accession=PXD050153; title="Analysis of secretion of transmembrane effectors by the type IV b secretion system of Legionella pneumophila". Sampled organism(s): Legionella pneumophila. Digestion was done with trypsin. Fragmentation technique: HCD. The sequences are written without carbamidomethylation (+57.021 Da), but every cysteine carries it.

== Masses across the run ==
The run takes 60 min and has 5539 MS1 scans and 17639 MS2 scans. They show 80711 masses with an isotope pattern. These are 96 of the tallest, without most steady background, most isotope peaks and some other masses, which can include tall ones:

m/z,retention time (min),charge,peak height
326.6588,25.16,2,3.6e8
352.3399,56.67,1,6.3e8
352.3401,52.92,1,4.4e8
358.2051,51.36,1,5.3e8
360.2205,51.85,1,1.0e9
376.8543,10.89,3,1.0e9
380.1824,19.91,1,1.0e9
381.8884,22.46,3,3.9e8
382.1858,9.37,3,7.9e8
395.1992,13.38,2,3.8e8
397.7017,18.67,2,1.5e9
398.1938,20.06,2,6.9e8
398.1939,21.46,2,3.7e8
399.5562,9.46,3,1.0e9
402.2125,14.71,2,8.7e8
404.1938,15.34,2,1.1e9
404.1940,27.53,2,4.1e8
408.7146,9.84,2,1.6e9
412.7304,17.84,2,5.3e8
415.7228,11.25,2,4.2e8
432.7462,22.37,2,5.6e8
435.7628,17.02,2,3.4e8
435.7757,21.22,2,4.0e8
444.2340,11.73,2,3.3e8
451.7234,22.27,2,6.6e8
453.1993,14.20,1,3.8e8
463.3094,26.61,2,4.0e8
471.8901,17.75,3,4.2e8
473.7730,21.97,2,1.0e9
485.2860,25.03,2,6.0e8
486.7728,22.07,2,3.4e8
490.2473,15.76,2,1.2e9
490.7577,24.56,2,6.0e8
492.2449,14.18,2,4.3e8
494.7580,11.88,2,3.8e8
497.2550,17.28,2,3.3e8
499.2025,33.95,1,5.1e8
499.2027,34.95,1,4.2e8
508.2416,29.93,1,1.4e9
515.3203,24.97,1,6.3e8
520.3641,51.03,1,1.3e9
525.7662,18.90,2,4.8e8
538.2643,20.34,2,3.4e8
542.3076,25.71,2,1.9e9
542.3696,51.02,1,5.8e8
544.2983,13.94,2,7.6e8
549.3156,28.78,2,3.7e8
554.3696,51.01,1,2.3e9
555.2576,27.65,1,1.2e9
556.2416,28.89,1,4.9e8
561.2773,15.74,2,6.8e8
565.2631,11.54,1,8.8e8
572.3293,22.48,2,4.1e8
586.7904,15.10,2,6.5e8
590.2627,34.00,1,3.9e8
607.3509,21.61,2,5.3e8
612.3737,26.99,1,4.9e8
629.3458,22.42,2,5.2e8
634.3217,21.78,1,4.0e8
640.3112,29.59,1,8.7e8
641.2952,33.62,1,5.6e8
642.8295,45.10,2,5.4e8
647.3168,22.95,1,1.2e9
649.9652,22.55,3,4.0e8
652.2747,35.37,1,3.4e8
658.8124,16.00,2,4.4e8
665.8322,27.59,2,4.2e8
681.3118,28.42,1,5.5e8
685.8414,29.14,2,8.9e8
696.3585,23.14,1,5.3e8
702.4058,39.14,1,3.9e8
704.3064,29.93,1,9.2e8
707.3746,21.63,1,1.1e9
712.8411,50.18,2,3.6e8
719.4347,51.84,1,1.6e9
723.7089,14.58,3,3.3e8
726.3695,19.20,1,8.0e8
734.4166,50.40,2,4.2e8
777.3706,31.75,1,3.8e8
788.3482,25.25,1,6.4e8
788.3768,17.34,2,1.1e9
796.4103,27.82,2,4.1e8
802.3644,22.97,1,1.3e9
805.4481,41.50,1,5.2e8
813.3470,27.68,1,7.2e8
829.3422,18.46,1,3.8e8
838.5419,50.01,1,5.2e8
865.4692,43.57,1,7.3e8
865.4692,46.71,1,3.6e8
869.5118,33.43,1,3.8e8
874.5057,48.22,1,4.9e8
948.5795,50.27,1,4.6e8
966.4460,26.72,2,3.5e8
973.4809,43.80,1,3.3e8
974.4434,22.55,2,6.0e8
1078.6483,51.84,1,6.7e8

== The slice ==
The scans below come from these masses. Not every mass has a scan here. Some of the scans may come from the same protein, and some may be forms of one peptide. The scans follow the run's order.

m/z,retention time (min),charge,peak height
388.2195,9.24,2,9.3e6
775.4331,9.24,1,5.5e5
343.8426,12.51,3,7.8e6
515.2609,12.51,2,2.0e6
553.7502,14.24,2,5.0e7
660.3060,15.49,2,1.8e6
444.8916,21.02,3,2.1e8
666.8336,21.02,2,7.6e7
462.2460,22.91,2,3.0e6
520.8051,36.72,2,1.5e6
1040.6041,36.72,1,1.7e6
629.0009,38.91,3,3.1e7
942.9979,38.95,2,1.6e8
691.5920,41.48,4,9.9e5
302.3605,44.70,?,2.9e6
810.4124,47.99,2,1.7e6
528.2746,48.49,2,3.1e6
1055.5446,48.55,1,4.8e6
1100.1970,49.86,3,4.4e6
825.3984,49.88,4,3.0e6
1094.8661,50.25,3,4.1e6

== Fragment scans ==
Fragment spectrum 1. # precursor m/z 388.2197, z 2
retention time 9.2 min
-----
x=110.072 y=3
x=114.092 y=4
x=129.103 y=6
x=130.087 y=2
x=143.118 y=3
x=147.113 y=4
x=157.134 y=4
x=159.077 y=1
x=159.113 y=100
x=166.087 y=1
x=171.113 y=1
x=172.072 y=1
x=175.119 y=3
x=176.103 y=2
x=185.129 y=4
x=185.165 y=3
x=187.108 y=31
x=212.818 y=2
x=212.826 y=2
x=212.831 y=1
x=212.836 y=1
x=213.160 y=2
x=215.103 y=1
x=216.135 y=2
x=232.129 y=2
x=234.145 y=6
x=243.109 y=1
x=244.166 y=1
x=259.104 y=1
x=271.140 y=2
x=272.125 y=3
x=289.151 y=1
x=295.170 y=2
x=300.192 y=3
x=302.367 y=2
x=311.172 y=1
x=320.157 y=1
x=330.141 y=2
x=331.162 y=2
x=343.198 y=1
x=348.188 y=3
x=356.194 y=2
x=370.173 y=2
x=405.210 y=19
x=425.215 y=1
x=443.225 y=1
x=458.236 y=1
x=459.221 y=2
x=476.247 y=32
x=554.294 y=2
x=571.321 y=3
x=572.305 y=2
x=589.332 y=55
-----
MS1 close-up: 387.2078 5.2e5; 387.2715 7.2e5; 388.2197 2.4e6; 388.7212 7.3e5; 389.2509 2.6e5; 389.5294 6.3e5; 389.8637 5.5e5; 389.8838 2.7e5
Ranked matches:
  SVLAGNSK | very high
Peaks accounted for:
y1-H2O 129.103
y1-NH3 130.087
y1 147.113
int LA-CO 157.134
a2 159.113
int GN 172.072
int LA 185.129
int VL-CO 185.165
b2 187.108
int VL 213.160
y2-H2O 216.135
y2 234.145
int AGN 243.109
int GNS 259.104
y6²⁺ 295.170
b3 300.192
int AGNS 330.141
y3-NH3 331.162
y3 348.188
int LAGN 356.194
y4 405.210
y5-H2O 458.236
y5-NH3 459.221
y5 476.247
y6-H2O 571.321
y6-NH3 572.305
y6 589.332

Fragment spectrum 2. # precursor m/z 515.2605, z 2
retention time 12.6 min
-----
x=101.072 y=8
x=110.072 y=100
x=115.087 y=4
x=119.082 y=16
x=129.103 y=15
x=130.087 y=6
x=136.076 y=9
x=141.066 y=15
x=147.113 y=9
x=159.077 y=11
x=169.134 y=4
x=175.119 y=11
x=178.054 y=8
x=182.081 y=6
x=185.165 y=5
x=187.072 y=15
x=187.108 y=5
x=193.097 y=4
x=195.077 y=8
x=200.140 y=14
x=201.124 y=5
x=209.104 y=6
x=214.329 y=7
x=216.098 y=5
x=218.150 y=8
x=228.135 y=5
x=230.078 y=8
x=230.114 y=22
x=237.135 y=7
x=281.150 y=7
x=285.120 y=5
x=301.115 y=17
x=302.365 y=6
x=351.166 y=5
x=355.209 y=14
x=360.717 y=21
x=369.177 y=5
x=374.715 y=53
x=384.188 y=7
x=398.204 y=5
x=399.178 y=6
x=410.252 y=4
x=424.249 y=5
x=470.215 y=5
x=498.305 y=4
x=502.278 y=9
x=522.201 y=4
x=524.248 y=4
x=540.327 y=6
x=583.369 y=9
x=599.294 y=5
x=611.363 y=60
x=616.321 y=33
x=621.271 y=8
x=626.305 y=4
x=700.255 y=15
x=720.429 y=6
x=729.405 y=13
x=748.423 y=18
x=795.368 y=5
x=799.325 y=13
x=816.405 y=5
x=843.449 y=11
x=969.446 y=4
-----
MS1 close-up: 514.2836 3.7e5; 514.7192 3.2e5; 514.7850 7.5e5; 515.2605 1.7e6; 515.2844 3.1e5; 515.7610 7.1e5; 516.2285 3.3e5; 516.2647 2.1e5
Ranked matches:
  ADNINFHAK | very high
Peaks accounted for:
imm(H) 110.072
y1-H2O 129.103
y1-NH3 130.087
y1 147.113
a2 159.077
b2 187.072
y2-H2O 200.140
y2-NH3 201.124
y2 218.150
b3 301.115
y3 355.209
int NFH 399.178
int NFHA 470.215
y4 502.278
y5-NH3 599.294
y5 616.321
y6 729.405
y7 843.449

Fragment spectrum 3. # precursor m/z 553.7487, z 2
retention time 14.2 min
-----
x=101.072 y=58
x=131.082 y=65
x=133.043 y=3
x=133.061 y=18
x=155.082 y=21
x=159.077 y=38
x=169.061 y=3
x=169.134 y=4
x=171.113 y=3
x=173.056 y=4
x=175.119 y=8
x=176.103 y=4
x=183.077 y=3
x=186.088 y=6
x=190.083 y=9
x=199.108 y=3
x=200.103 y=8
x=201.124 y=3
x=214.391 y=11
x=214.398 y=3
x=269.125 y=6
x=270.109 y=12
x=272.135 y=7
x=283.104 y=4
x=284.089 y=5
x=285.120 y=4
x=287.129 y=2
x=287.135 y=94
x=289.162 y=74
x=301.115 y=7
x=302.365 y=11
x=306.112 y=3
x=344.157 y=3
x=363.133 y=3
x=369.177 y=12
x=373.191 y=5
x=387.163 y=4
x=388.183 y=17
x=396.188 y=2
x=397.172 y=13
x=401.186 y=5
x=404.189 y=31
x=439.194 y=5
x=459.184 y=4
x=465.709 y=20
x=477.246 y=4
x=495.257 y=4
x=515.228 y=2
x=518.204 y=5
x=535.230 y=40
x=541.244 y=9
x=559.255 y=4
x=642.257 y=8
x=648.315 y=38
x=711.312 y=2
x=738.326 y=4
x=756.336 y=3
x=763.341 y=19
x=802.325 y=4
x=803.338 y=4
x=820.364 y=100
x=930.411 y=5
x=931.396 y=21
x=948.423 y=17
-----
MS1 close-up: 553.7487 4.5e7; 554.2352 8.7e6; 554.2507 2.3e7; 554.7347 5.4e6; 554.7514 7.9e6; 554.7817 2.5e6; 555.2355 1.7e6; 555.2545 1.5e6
Ranked matches:
  SAQGDLMDNR | very high
Peaks accounted for:
imm(Q) 101.072
a2 131.082
b2 159.077
int GD 173.056
y1 175.119
int QG 186.088
int AQ 200.103
b3-H2O 269.125
b3-NH3 270.109
y2-NH3 272.135
b3 287.135
y2 289.162
int QGD 301.115
b4 344.157
y3-NH3 387.163
y3 404.189
b5 459.184
y8-H2O²⁺ 465.709
y4-NH3 518.204
y4 535.230
y5 648.315
y6 763.341
y7-NH3 803.338
y7 820.364
y8-H2O 930.411
y8-NH3 931.396
y8 948.423

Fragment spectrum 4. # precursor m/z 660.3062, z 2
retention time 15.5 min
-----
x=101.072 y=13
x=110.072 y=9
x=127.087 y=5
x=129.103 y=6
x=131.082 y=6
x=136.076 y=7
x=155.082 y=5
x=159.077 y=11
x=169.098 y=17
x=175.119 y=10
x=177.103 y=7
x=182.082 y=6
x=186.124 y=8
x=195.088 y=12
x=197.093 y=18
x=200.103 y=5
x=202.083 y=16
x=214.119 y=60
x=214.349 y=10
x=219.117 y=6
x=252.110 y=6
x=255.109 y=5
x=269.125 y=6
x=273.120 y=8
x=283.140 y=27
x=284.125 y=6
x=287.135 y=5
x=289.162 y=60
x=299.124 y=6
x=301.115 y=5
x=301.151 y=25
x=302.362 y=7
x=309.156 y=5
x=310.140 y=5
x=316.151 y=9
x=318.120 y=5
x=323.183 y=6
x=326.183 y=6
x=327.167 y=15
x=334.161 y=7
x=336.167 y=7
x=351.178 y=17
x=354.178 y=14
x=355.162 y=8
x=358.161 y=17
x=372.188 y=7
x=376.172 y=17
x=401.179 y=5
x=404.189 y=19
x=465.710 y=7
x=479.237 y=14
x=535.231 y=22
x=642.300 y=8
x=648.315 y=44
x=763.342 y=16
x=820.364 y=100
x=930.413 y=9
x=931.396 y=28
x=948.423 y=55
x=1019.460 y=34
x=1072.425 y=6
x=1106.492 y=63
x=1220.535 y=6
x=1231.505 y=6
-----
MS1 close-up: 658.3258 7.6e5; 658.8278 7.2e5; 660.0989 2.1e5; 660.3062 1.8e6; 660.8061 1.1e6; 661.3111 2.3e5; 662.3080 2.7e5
Against scan 3, this peptide measures about 213.12 Da heavier. The peaks in common include scan 3's y1, y2, y3, y4, y5, y6, y7 and y8. Shifted by that mass: scan 3's b2 to 372.188 (b4 here).
Ranked matches:
  VNSAQGDLMDNR | very high
Peaks accounted for:
imm(Q) 101.072
int SA-CO 131.082
int SA 159.077
y1 175.119
a2 186.124
b2-NH3 197.093
int AQ 200.103
int NS 202.083
b2 214.119
int NSA-H2O 255.109
int SAQ-H2O 269.125
int NSA 273.120
b3-H2O 283.140
b3-NH3 284.125
int SAQ 287.135
y2 289.162
int QGD 301.115
b3 301.151
b4-H2O 354.178
b4-NH3 355.162
b4 372.188
int NSAQ 401.179
y3 404.189
y8-H2O²⁺ 465.710
y4 535.231
y5 648.315
y6 763.342
y7 820.364
y8-H2O 930.413
y8-NH3 931.396
y8 948.423
y9 1019.460
y10 1106.492
y11 1220.535

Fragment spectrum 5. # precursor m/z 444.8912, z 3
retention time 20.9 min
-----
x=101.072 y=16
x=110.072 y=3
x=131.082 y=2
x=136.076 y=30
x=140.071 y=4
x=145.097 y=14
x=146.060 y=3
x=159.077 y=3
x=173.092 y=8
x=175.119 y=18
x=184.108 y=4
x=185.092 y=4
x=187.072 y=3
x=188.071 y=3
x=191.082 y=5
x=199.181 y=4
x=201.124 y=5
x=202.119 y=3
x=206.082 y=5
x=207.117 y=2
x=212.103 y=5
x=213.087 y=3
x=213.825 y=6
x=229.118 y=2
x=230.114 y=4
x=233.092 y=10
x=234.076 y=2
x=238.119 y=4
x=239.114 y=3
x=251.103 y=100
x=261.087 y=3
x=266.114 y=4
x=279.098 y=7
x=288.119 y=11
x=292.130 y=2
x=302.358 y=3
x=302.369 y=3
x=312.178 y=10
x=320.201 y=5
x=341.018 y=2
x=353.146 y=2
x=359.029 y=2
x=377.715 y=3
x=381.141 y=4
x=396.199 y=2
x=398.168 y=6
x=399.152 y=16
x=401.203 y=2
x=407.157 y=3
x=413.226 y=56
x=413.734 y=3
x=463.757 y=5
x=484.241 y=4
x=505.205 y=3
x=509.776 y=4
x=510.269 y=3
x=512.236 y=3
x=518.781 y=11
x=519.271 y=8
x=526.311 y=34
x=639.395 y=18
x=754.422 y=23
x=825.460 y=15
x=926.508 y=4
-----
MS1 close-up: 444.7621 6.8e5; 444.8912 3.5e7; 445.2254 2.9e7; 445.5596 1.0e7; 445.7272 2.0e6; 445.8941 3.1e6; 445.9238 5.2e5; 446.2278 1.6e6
Ranked matches:
  DYQTADLITHR | very high
Peaks accounted for:
imm(Q) 101.072
imm(H) 110.072
imm(Y) 136.076
int TA-CO 145.097
int AD-CO 159.077
int TA 173.092
y1 175.119
int AD 187.072
int DL-CO 201.124
int QT-CO 202.119
y3²⁺ 207.117
int QT-H2O 212.103
int DL 229.118
int QT 230.114
int TH 239.114
a2 251.103
b2-H2O 261.087
b2 279.098
int TAD 288.119
int YQ 292.130
y2 312.178
y5²⁺ 320.201
y6²⁺ 377.715
y3-NH3 396.199
int TADL 401.203
b3 407.157
y3 413.226
y8²⁺ 463.757
y9-H2O²⁺ 518.781
y9-NH3²⁺ 519.271
y4 526.311
y5 639.395
y6 754.422
y7 825.460
y8 926.508

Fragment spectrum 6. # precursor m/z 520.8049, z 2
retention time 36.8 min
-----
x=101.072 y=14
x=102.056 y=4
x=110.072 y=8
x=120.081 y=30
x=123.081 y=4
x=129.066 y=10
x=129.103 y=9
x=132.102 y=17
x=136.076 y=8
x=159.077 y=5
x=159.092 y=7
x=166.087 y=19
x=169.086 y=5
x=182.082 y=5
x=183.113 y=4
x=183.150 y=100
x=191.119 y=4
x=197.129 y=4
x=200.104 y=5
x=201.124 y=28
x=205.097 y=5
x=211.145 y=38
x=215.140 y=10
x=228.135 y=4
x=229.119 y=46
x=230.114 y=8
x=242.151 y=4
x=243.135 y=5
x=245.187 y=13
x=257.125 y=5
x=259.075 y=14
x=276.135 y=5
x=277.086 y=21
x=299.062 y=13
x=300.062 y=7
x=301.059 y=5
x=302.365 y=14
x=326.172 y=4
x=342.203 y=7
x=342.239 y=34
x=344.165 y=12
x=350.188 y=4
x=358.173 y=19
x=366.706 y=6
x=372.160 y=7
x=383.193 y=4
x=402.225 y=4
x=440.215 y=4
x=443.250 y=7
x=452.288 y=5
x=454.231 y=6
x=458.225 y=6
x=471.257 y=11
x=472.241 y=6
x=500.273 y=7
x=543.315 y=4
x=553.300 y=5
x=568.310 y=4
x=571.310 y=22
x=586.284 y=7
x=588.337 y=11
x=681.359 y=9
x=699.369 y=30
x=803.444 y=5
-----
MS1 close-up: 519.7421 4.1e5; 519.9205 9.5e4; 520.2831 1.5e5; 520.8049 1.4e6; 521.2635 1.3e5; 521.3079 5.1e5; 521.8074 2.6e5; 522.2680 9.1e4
Ranked matches:
  VEITGAQPIL | very high
Peaks accounted for:
imm(Q) 101.072
imm(E) 102.056
y1 132.102
a2 201.124
b2 229.119
int TGA 230.114
y2 245.187
int GAQ 257.125
b3 342.203
y3 342.239
int TGAQ 358.173
b4 443.250
y4-H2O 452.288
b5 500.273
a6 543.315
b6-H2O 553.300
b6 571.310
b7-H2O 681.359
b7 699.369

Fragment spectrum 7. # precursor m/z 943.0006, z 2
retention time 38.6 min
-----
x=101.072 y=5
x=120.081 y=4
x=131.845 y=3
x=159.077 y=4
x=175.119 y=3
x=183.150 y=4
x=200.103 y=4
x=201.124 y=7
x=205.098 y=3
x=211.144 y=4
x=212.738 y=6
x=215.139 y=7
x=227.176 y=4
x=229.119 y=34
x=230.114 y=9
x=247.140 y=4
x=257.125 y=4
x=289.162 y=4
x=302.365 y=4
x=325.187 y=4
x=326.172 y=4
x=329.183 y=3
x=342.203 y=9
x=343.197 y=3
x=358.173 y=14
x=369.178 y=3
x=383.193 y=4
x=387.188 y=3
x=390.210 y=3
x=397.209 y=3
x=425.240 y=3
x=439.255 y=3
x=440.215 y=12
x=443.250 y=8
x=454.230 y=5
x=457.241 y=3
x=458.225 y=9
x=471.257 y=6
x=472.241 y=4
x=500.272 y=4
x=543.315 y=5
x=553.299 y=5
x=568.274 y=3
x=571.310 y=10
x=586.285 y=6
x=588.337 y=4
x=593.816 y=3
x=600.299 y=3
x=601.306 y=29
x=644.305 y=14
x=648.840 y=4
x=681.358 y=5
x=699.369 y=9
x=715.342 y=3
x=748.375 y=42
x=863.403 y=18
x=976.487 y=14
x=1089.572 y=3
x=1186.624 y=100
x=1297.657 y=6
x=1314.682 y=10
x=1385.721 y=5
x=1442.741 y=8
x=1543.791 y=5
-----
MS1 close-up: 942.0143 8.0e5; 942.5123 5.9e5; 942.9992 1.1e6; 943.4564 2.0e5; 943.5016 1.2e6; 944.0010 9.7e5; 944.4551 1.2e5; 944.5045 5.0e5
Against scan 6, the neutral mass is about 844.39 Da heavier. Shared peaks include that scan's b2, b3, b4, b5, b6 and b7. Shifted by that mass: that scan's y1 to 976.487 (y9 here), y2 to 1089.572 (y10 here), y3 to 1186.624 (y11 here).
Ranked matches:
  VEITGAQPILDFPNTGGR | very high
Peaks accounted for:
imm(Q) 101.072
imm(F) 120.081
int TG 159.077
y1 175.119
int PI-CO 183.150
int AQ 200.103
a2 201.124
int PI 211.144
int IT 215.139
int IL 227.176
b2 229.119
int TGA 230.114
int GAQ 257.125
y3 289.162
b3 342.203
int ITGA 343.197
int TGAQ 358.173
y4 390.210
b4-H2O 425.240
int PILD 439.255
b4 443.250
b5 500.272
a6 543.315
b6-H2O 553.299
b6 571.310
y11²⁺ 593.816
y6 601.306
y12-H2O²⁺ 648.840
b7-H2O 681.358
b7 699.369
y7 748.375
y8 863.403
y9 976.487
y10 1089.572
y11 1186.624
y12-NH3 1297.657
y12 1314.682
y13 1385.721
y14 1442.741
y15 1543.791

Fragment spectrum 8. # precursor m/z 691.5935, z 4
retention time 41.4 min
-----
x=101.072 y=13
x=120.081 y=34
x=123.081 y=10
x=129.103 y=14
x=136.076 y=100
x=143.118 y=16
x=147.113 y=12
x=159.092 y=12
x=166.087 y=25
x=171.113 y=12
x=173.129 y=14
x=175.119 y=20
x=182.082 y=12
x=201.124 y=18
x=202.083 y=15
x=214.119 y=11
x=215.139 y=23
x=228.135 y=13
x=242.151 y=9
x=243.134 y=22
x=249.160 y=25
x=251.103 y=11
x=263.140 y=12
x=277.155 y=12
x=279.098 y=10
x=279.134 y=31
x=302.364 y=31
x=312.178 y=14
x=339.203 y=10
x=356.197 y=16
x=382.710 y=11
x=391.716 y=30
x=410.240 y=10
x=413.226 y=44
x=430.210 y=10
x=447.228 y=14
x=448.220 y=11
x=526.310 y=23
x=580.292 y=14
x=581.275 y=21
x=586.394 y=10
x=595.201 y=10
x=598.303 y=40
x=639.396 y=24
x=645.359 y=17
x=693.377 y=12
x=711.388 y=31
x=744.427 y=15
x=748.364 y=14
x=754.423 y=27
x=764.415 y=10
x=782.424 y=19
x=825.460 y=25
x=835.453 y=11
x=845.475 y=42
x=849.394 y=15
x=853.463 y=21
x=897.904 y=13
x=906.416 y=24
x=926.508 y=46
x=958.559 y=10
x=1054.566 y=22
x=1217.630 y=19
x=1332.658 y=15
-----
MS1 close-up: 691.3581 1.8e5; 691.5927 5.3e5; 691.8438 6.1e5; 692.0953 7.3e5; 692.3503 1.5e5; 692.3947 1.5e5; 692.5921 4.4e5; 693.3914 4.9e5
Against scan 5, this peptide measures about 1430.69 Da heavier. The peaks in common include scan 5's y1, y2, y3, y4, y5, y6, y7 and y8.
Ranked matches:
  QMIGPALAAVNSDYDYQTADLITHR | very high
Peaks accounted for:
a1 101.072
imm(Y) 136.076
int IG-CO 143.118
int IG 171.113
y1 175.119
int NS 202.083
int VN 214.119
int IT 215.139
int AAV 242.151
int DY-CO 251.103
int DY 279.098
y2 312.178
int IGPA 339.203
y3 413.226
b4 430.210
y4 526.310
b6-H2O 580.292
b6-NH3 581.275
b6 598.303
y5 639.396
b7-H2O 693.377
b7 711.388
y12²⁺ 748.364
y6 754.423
b8-H2O 764.415
b8 782.424
y7 825.460
b9-H2O 835.453
y14²⁺ 849.394
b9 853.463
y15-NH3²⁺ 897.904
y15²⁺ 906.416
y8 926.508
y9 1054.566
y10 1217.630
y11 1332.658

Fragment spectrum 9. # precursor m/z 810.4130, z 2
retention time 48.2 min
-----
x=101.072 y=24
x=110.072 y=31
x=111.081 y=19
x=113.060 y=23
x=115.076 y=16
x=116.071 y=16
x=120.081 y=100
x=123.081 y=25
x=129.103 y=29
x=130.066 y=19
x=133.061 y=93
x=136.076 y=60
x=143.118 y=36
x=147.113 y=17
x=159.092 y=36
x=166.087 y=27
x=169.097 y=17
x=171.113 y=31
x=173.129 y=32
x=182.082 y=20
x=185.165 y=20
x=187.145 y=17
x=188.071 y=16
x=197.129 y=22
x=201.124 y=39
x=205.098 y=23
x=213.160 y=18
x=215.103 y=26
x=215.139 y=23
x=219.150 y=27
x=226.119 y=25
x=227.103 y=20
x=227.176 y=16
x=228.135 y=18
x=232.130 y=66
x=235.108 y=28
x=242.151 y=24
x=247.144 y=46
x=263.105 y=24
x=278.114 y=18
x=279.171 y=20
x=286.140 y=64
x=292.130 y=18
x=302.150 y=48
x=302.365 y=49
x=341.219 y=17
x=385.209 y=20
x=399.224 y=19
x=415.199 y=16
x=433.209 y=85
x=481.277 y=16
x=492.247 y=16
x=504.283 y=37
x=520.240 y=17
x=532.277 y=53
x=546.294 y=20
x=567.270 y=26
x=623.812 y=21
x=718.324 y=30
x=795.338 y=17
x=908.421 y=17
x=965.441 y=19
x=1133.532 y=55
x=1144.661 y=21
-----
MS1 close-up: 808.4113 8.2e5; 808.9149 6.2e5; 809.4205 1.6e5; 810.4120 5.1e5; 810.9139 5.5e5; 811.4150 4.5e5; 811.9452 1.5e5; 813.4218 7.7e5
Ranked matches:
  DFSGLQM(+15.99)IGPALAAVN | very high
Peaks accounted for:
imm(Q) 101.072
imm(F) 120.081
y1 133.061
y2-NH3 215.103
int GPA 226.119
y2 232.130
a2 235.108
int AAV 242.151
b2 263.105
y3-NH3 286.140
int FSG 292.130
int M(+15.99)IGP 415.199
a5 492.247
b5 520.240
b7 795.338
b8 908.421
b9 965.441
b11 1133.532

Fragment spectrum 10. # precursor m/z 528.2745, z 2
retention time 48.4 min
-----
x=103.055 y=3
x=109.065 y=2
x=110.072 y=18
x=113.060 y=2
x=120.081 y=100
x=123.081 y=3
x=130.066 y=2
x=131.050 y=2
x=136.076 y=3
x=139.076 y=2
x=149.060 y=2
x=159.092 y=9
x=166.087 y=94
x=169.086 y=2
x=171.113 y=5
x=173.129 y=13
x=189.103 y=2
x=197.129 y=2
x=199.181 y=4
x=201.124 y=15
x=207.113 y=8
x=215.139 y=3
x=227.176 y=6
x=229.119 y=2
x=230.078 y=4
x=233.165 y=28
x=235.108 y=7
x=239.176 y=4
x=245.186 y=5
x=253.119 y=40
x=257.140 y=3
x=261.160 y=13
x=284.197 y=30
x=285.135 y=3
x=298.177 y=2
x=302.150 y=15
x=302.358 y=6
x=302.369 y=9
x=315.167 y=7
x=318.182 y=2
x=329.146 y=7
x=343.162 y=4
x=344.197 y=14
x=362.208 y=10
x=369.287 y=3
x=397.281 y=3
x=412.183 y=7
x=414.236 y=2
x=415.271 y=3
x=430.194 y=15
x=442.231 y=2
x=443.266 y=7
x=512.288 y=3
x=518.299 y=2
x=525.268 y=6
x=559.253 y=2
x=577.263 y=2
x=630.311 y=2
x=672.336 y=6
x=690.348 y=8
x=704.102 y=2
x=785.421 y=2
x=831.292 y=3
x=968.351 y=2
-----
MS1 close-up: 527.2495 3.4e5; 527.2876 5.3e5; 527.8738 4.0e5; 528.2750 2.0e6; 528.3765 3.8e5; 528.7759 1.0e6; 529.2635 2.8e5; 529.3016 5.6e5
Ranked matches:
  FITVGGDISF | very high
Peaks accounted for:
imm(F) 120.081
y1 166.087
int TV-CO 173.129
int IT-H2O 197.129
int TV 201.124
int IT 215.139
int DI 229.119
int GGD 230.078
a2 233.165
y2-H2O 235.108
y2 253.119
b2 261.160
int TVGG 315.167
int VGGD 329.146
int GGDI 343.162
b3-H2O 344.197
b3 362.208
b4-H2O 443.266
b5 518.299
y6-H2O 577.263
b7-H2O 672.336
b7 690.348
b8-H2O 785.421

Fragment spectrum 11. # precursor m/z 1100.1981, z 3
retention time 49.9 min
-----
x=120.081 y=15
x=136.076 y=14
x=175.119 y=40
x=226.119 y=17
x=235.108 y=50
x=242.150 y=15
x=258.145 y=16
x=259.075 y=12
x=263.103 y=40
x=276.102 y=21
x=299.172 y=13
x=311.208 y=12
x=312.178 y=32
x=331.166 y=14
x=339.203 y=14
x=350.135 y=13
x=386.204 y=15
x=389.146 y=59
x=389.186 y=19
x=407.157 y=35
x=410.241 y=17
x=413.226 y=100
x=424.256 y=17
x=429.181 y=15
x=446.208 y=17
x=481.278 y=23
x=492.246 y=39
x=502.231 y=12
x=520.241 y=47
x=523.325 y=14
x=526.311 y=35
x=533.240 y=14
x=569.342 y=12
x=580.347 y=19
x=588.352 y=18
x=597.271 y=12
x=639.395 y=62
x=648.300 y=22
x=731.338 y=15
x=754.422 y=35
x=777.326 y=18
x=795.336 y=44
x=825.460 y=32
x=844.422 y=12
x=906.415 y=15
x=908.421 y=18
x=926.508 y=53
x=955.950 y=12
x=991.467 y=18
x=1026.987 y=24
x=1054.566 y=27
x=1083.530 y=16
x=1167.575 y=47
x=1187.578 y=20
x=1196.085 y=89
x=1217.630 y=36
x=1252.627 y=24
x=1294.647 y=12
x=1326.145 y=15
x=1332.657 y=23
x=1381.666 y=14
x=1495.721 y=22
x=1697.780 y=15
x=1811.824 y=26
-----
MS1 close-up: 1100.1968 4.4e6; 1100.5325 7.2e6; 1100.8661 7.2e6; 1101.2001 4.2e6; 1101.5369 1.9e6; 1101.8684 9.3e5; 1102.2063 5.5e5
Compared with scan 9, the neutral mass is about 1678.76 Da heavier. Shared peaks include that scan's b2, b5, b7 and b8. Shifted by that mass: scan 9's y1 to 1811.824 (y15 here).
Ranked matches:
  DFSGLQM(+15.99)IGPALAAVNSDYDYQTADLITHR | very high
Peaks accounted for:
imm(F) 120.081
imm(Y) 136.076
y1 175.119
int GPA 226.119
a2 235.108
int LQ 242.150
int SGL 258.145
b2 263.103
int QM(+15.99) 276.102
int GLQ 299.172
y2 312.178
int IGPA 339.203
b3 350.135
int SGLQ 386.204
b4-H2O 389.146
int LQM(+15.99) 389.186
b4 407.157
y3 413.226
int PALAA 424.256
int GLQM(+15.99) 446.208
a5 492.246
b5-H2O 502.231
b5 520.241
int PALAAV 523.325
y4 526.311
y5 639.395
b6 648.300
b7-CH4SO 731.338
y6 754.422
b7-H2O 777.326
b7 795.336
y7 825.460
b8-CH4SO 844.422
y15²⁺ 906.415
b8 908.421
y8 926.508
y16²⁺ 955.950
y17²⁺ 991.467
y18²⁺ 1026.987
y9 1054.566
y19²⁺ 1083.530
y21²⁺ 1167.575
y22-NH3²⁺ 1187.578
y22²⁺ 1196.085
y10 1217.630
y23²⁺ 1252.627
y24²⁺ 1326.145
y11 1332.657
y25-NH3²⁺ 1381.666
y12 1495.721
y14 1697.780
y15 1811.824

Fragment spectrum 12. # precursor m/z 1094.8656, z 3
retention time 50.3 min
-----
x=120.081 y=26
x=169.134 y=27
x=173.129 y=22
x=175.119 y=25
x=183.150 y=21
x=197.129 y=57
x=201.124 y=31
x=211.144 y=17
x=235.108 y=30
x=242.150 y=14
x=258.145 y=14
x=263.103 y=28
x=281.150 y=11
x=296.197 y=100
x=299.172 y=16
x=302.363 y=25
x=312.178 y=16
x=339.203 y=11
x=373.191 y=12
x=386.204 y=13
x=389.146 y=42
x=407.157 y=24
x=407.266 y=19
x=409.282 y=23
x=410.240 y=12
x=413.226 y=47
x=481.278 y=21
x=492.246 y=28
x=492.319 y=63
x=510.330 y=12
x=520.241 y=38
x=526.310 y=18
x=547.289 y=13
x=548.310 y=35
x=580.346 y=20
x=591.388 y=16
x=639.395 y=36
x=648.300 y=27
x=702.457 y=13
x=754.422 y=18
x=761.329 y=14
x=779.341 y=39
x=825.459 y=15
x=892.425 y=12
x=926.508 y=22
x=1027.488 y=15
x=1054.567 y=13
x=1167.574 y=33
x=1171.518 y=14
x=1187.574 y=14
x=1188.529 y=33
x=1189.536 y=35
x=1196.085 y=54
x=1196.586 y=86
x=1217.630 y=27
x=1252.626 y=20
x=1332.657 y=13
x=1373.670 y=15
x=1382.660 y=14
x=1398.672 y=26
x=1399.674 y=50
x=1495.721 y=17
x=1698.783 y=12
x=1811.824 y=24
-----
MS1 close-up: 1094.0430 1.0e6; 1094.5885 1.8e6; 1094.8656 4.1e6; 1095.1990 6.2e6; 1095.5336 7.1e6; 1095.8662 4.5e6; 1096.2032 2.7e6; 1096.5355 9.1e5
Compared with scan 11, this peptide measures about 16.00 Da lighter. Recurring here: that scan's y9, y10, y11, y12, y15, y21²⁺, y22²⁺ and y23²⁺. Shifted by that mass: scan 11's b7 to 779.341, b8 to 892.425.
Ranked matches:
  DFSGLQMIGPALAAVNSDYDYQTADLITHR | very high
Peaks accounted for:
imm(F) 120.081
y1 175.119
a2 235.108
int LQ 242.150
int SGL 258.145
b2 263.103
int GLQ 299.172
y2 312.178
int IGPA 339.203
int LQM 373.191
int SGLQ 386.204
b4-H2O 389.146
b4 407.157
y3 413.226
a5 492.246
b5 520.241
y4 526.310
y5 639.395
b6 648.300
y6 754.422
b7-H2O 761.329
b7 779.341
y7 825.459
b8 892.425
y8 926.508
y9 1054.567
y21²⁺ 1167.574
y22-NH3²⁺ 1187.574
y22²⁺ 1196.085
y22²⁺ isotope 1196.586
y10 1217.630
y23²⁺ 1252.626
y11 1332.657
y25-NH3²⁺ 1373.670
y12 1495.721
y15 1811.824

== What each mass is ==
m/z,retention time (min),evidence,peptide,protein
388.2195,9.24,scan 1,SVLAGNSK,Lpg1974 family pore-forming outer membrane protein (A0AAP3HGA8)
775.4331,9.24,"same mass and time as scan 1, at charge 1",SVLAGNSK,Lpg1974 family pore-forming outer membrane protein (A0AAP3HGA8)
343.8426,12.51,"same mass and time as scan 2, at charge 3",ADNINFHAK,Lpg1974 family pore-forming outer membrane protein (A0AAP3HGA8)
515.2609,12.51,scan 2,ADNINFHAK,Lpg1974 family pore-forming outer membrane protein (A0AAP3HGA8)
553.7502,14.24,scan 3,SAQGDLMDNR,Lpg1974 family pore-forming outer membrane protein (A0AAP3HGA8)
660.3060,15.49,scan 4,VNSAQGDLMDNR,Lpg1974 family pore-forming outer membrane protein (A0AAP3HGA8)
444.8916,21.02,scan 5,DYQTADLITHR,Lpg1974 family pore-forming outer membrane protein (A0AAP3HGA8)
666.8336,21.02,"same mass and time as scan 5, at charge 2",DYQTADLITHR,Lpg1974 family pore-forming outer membrane protein (A0AAP3HGA8)
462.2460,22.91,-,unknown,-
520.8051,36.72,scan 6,VEITGAQPIL,Lpg1974 family pore-forming outer membrane protein (A0AAP3HGA8)
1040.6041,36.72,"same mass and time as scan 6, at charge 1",VEITGAQPIL,Lpg1974 family pore-forming outer membrane protein (A0AAP3HGA8)
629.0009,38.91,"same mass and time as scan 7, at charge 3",VEITGAQPILDFPNTGGR,Lpg1974 family pore-forming outer membrane protein (A0AAP3HGA8)
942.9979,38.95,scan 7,VEITGAQPILDFPNTGGR,Lpg1974 family pore-forming outer membrane protein (A0AAP3HGA8)
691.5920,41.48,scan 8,QMIGPALAAVNSDYDYQTADLITHR,Lpg1974 family pore-forming outer membrane protein (A0AAP3HGA8)
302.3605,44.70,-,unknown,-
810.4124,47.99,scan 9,DFSGLQM(+15.99)IGPALAAVN,Lpg1974 family pore-forming outer membrane protein (A0AAP3HGA8)
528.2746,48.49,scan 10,FITVGGDISF,Lpg1974 family pore-forming outer membrane protein (A0AAP3HGA8)
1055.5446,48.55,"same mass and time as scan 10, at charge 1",FITVGGDISF,Lpg1974 family pore-forming outer membrane protein (A0AAP3HGA8)
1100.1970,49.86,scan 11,DFSGLQM(+15.99)IGPALAAVNSDYDYQTADLITHR,Lpg1974 family pore-forming outer membrane protein (A0AAP3HGA8)
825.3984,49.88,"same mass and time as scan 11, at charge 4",DFSGLQM(+15.99)IGPALAAVNSDYDYQTADLITHR,Lpg1974 family pore-forming outer membrane protein (A0AAP3HGA8)
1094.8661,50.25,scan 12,DFSGLQMIGPALAAVNSDYDYQTADLITHR,Lpg1974 family pore-forming outer membrane protein (A0AAP3HGA8)

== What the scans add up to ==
- Scans 1, 2, 3, 4, 5, 6, 7, 8, 9, 10, 11 and 12: 11 peptides of Lpg1974 family pore-forming outer membrane protein (O6C86_10850, A0AAP3HGA8). These scans cover residues 109-120, 127-156, 205-213, 232-249 and 256-273 of its 356 residues.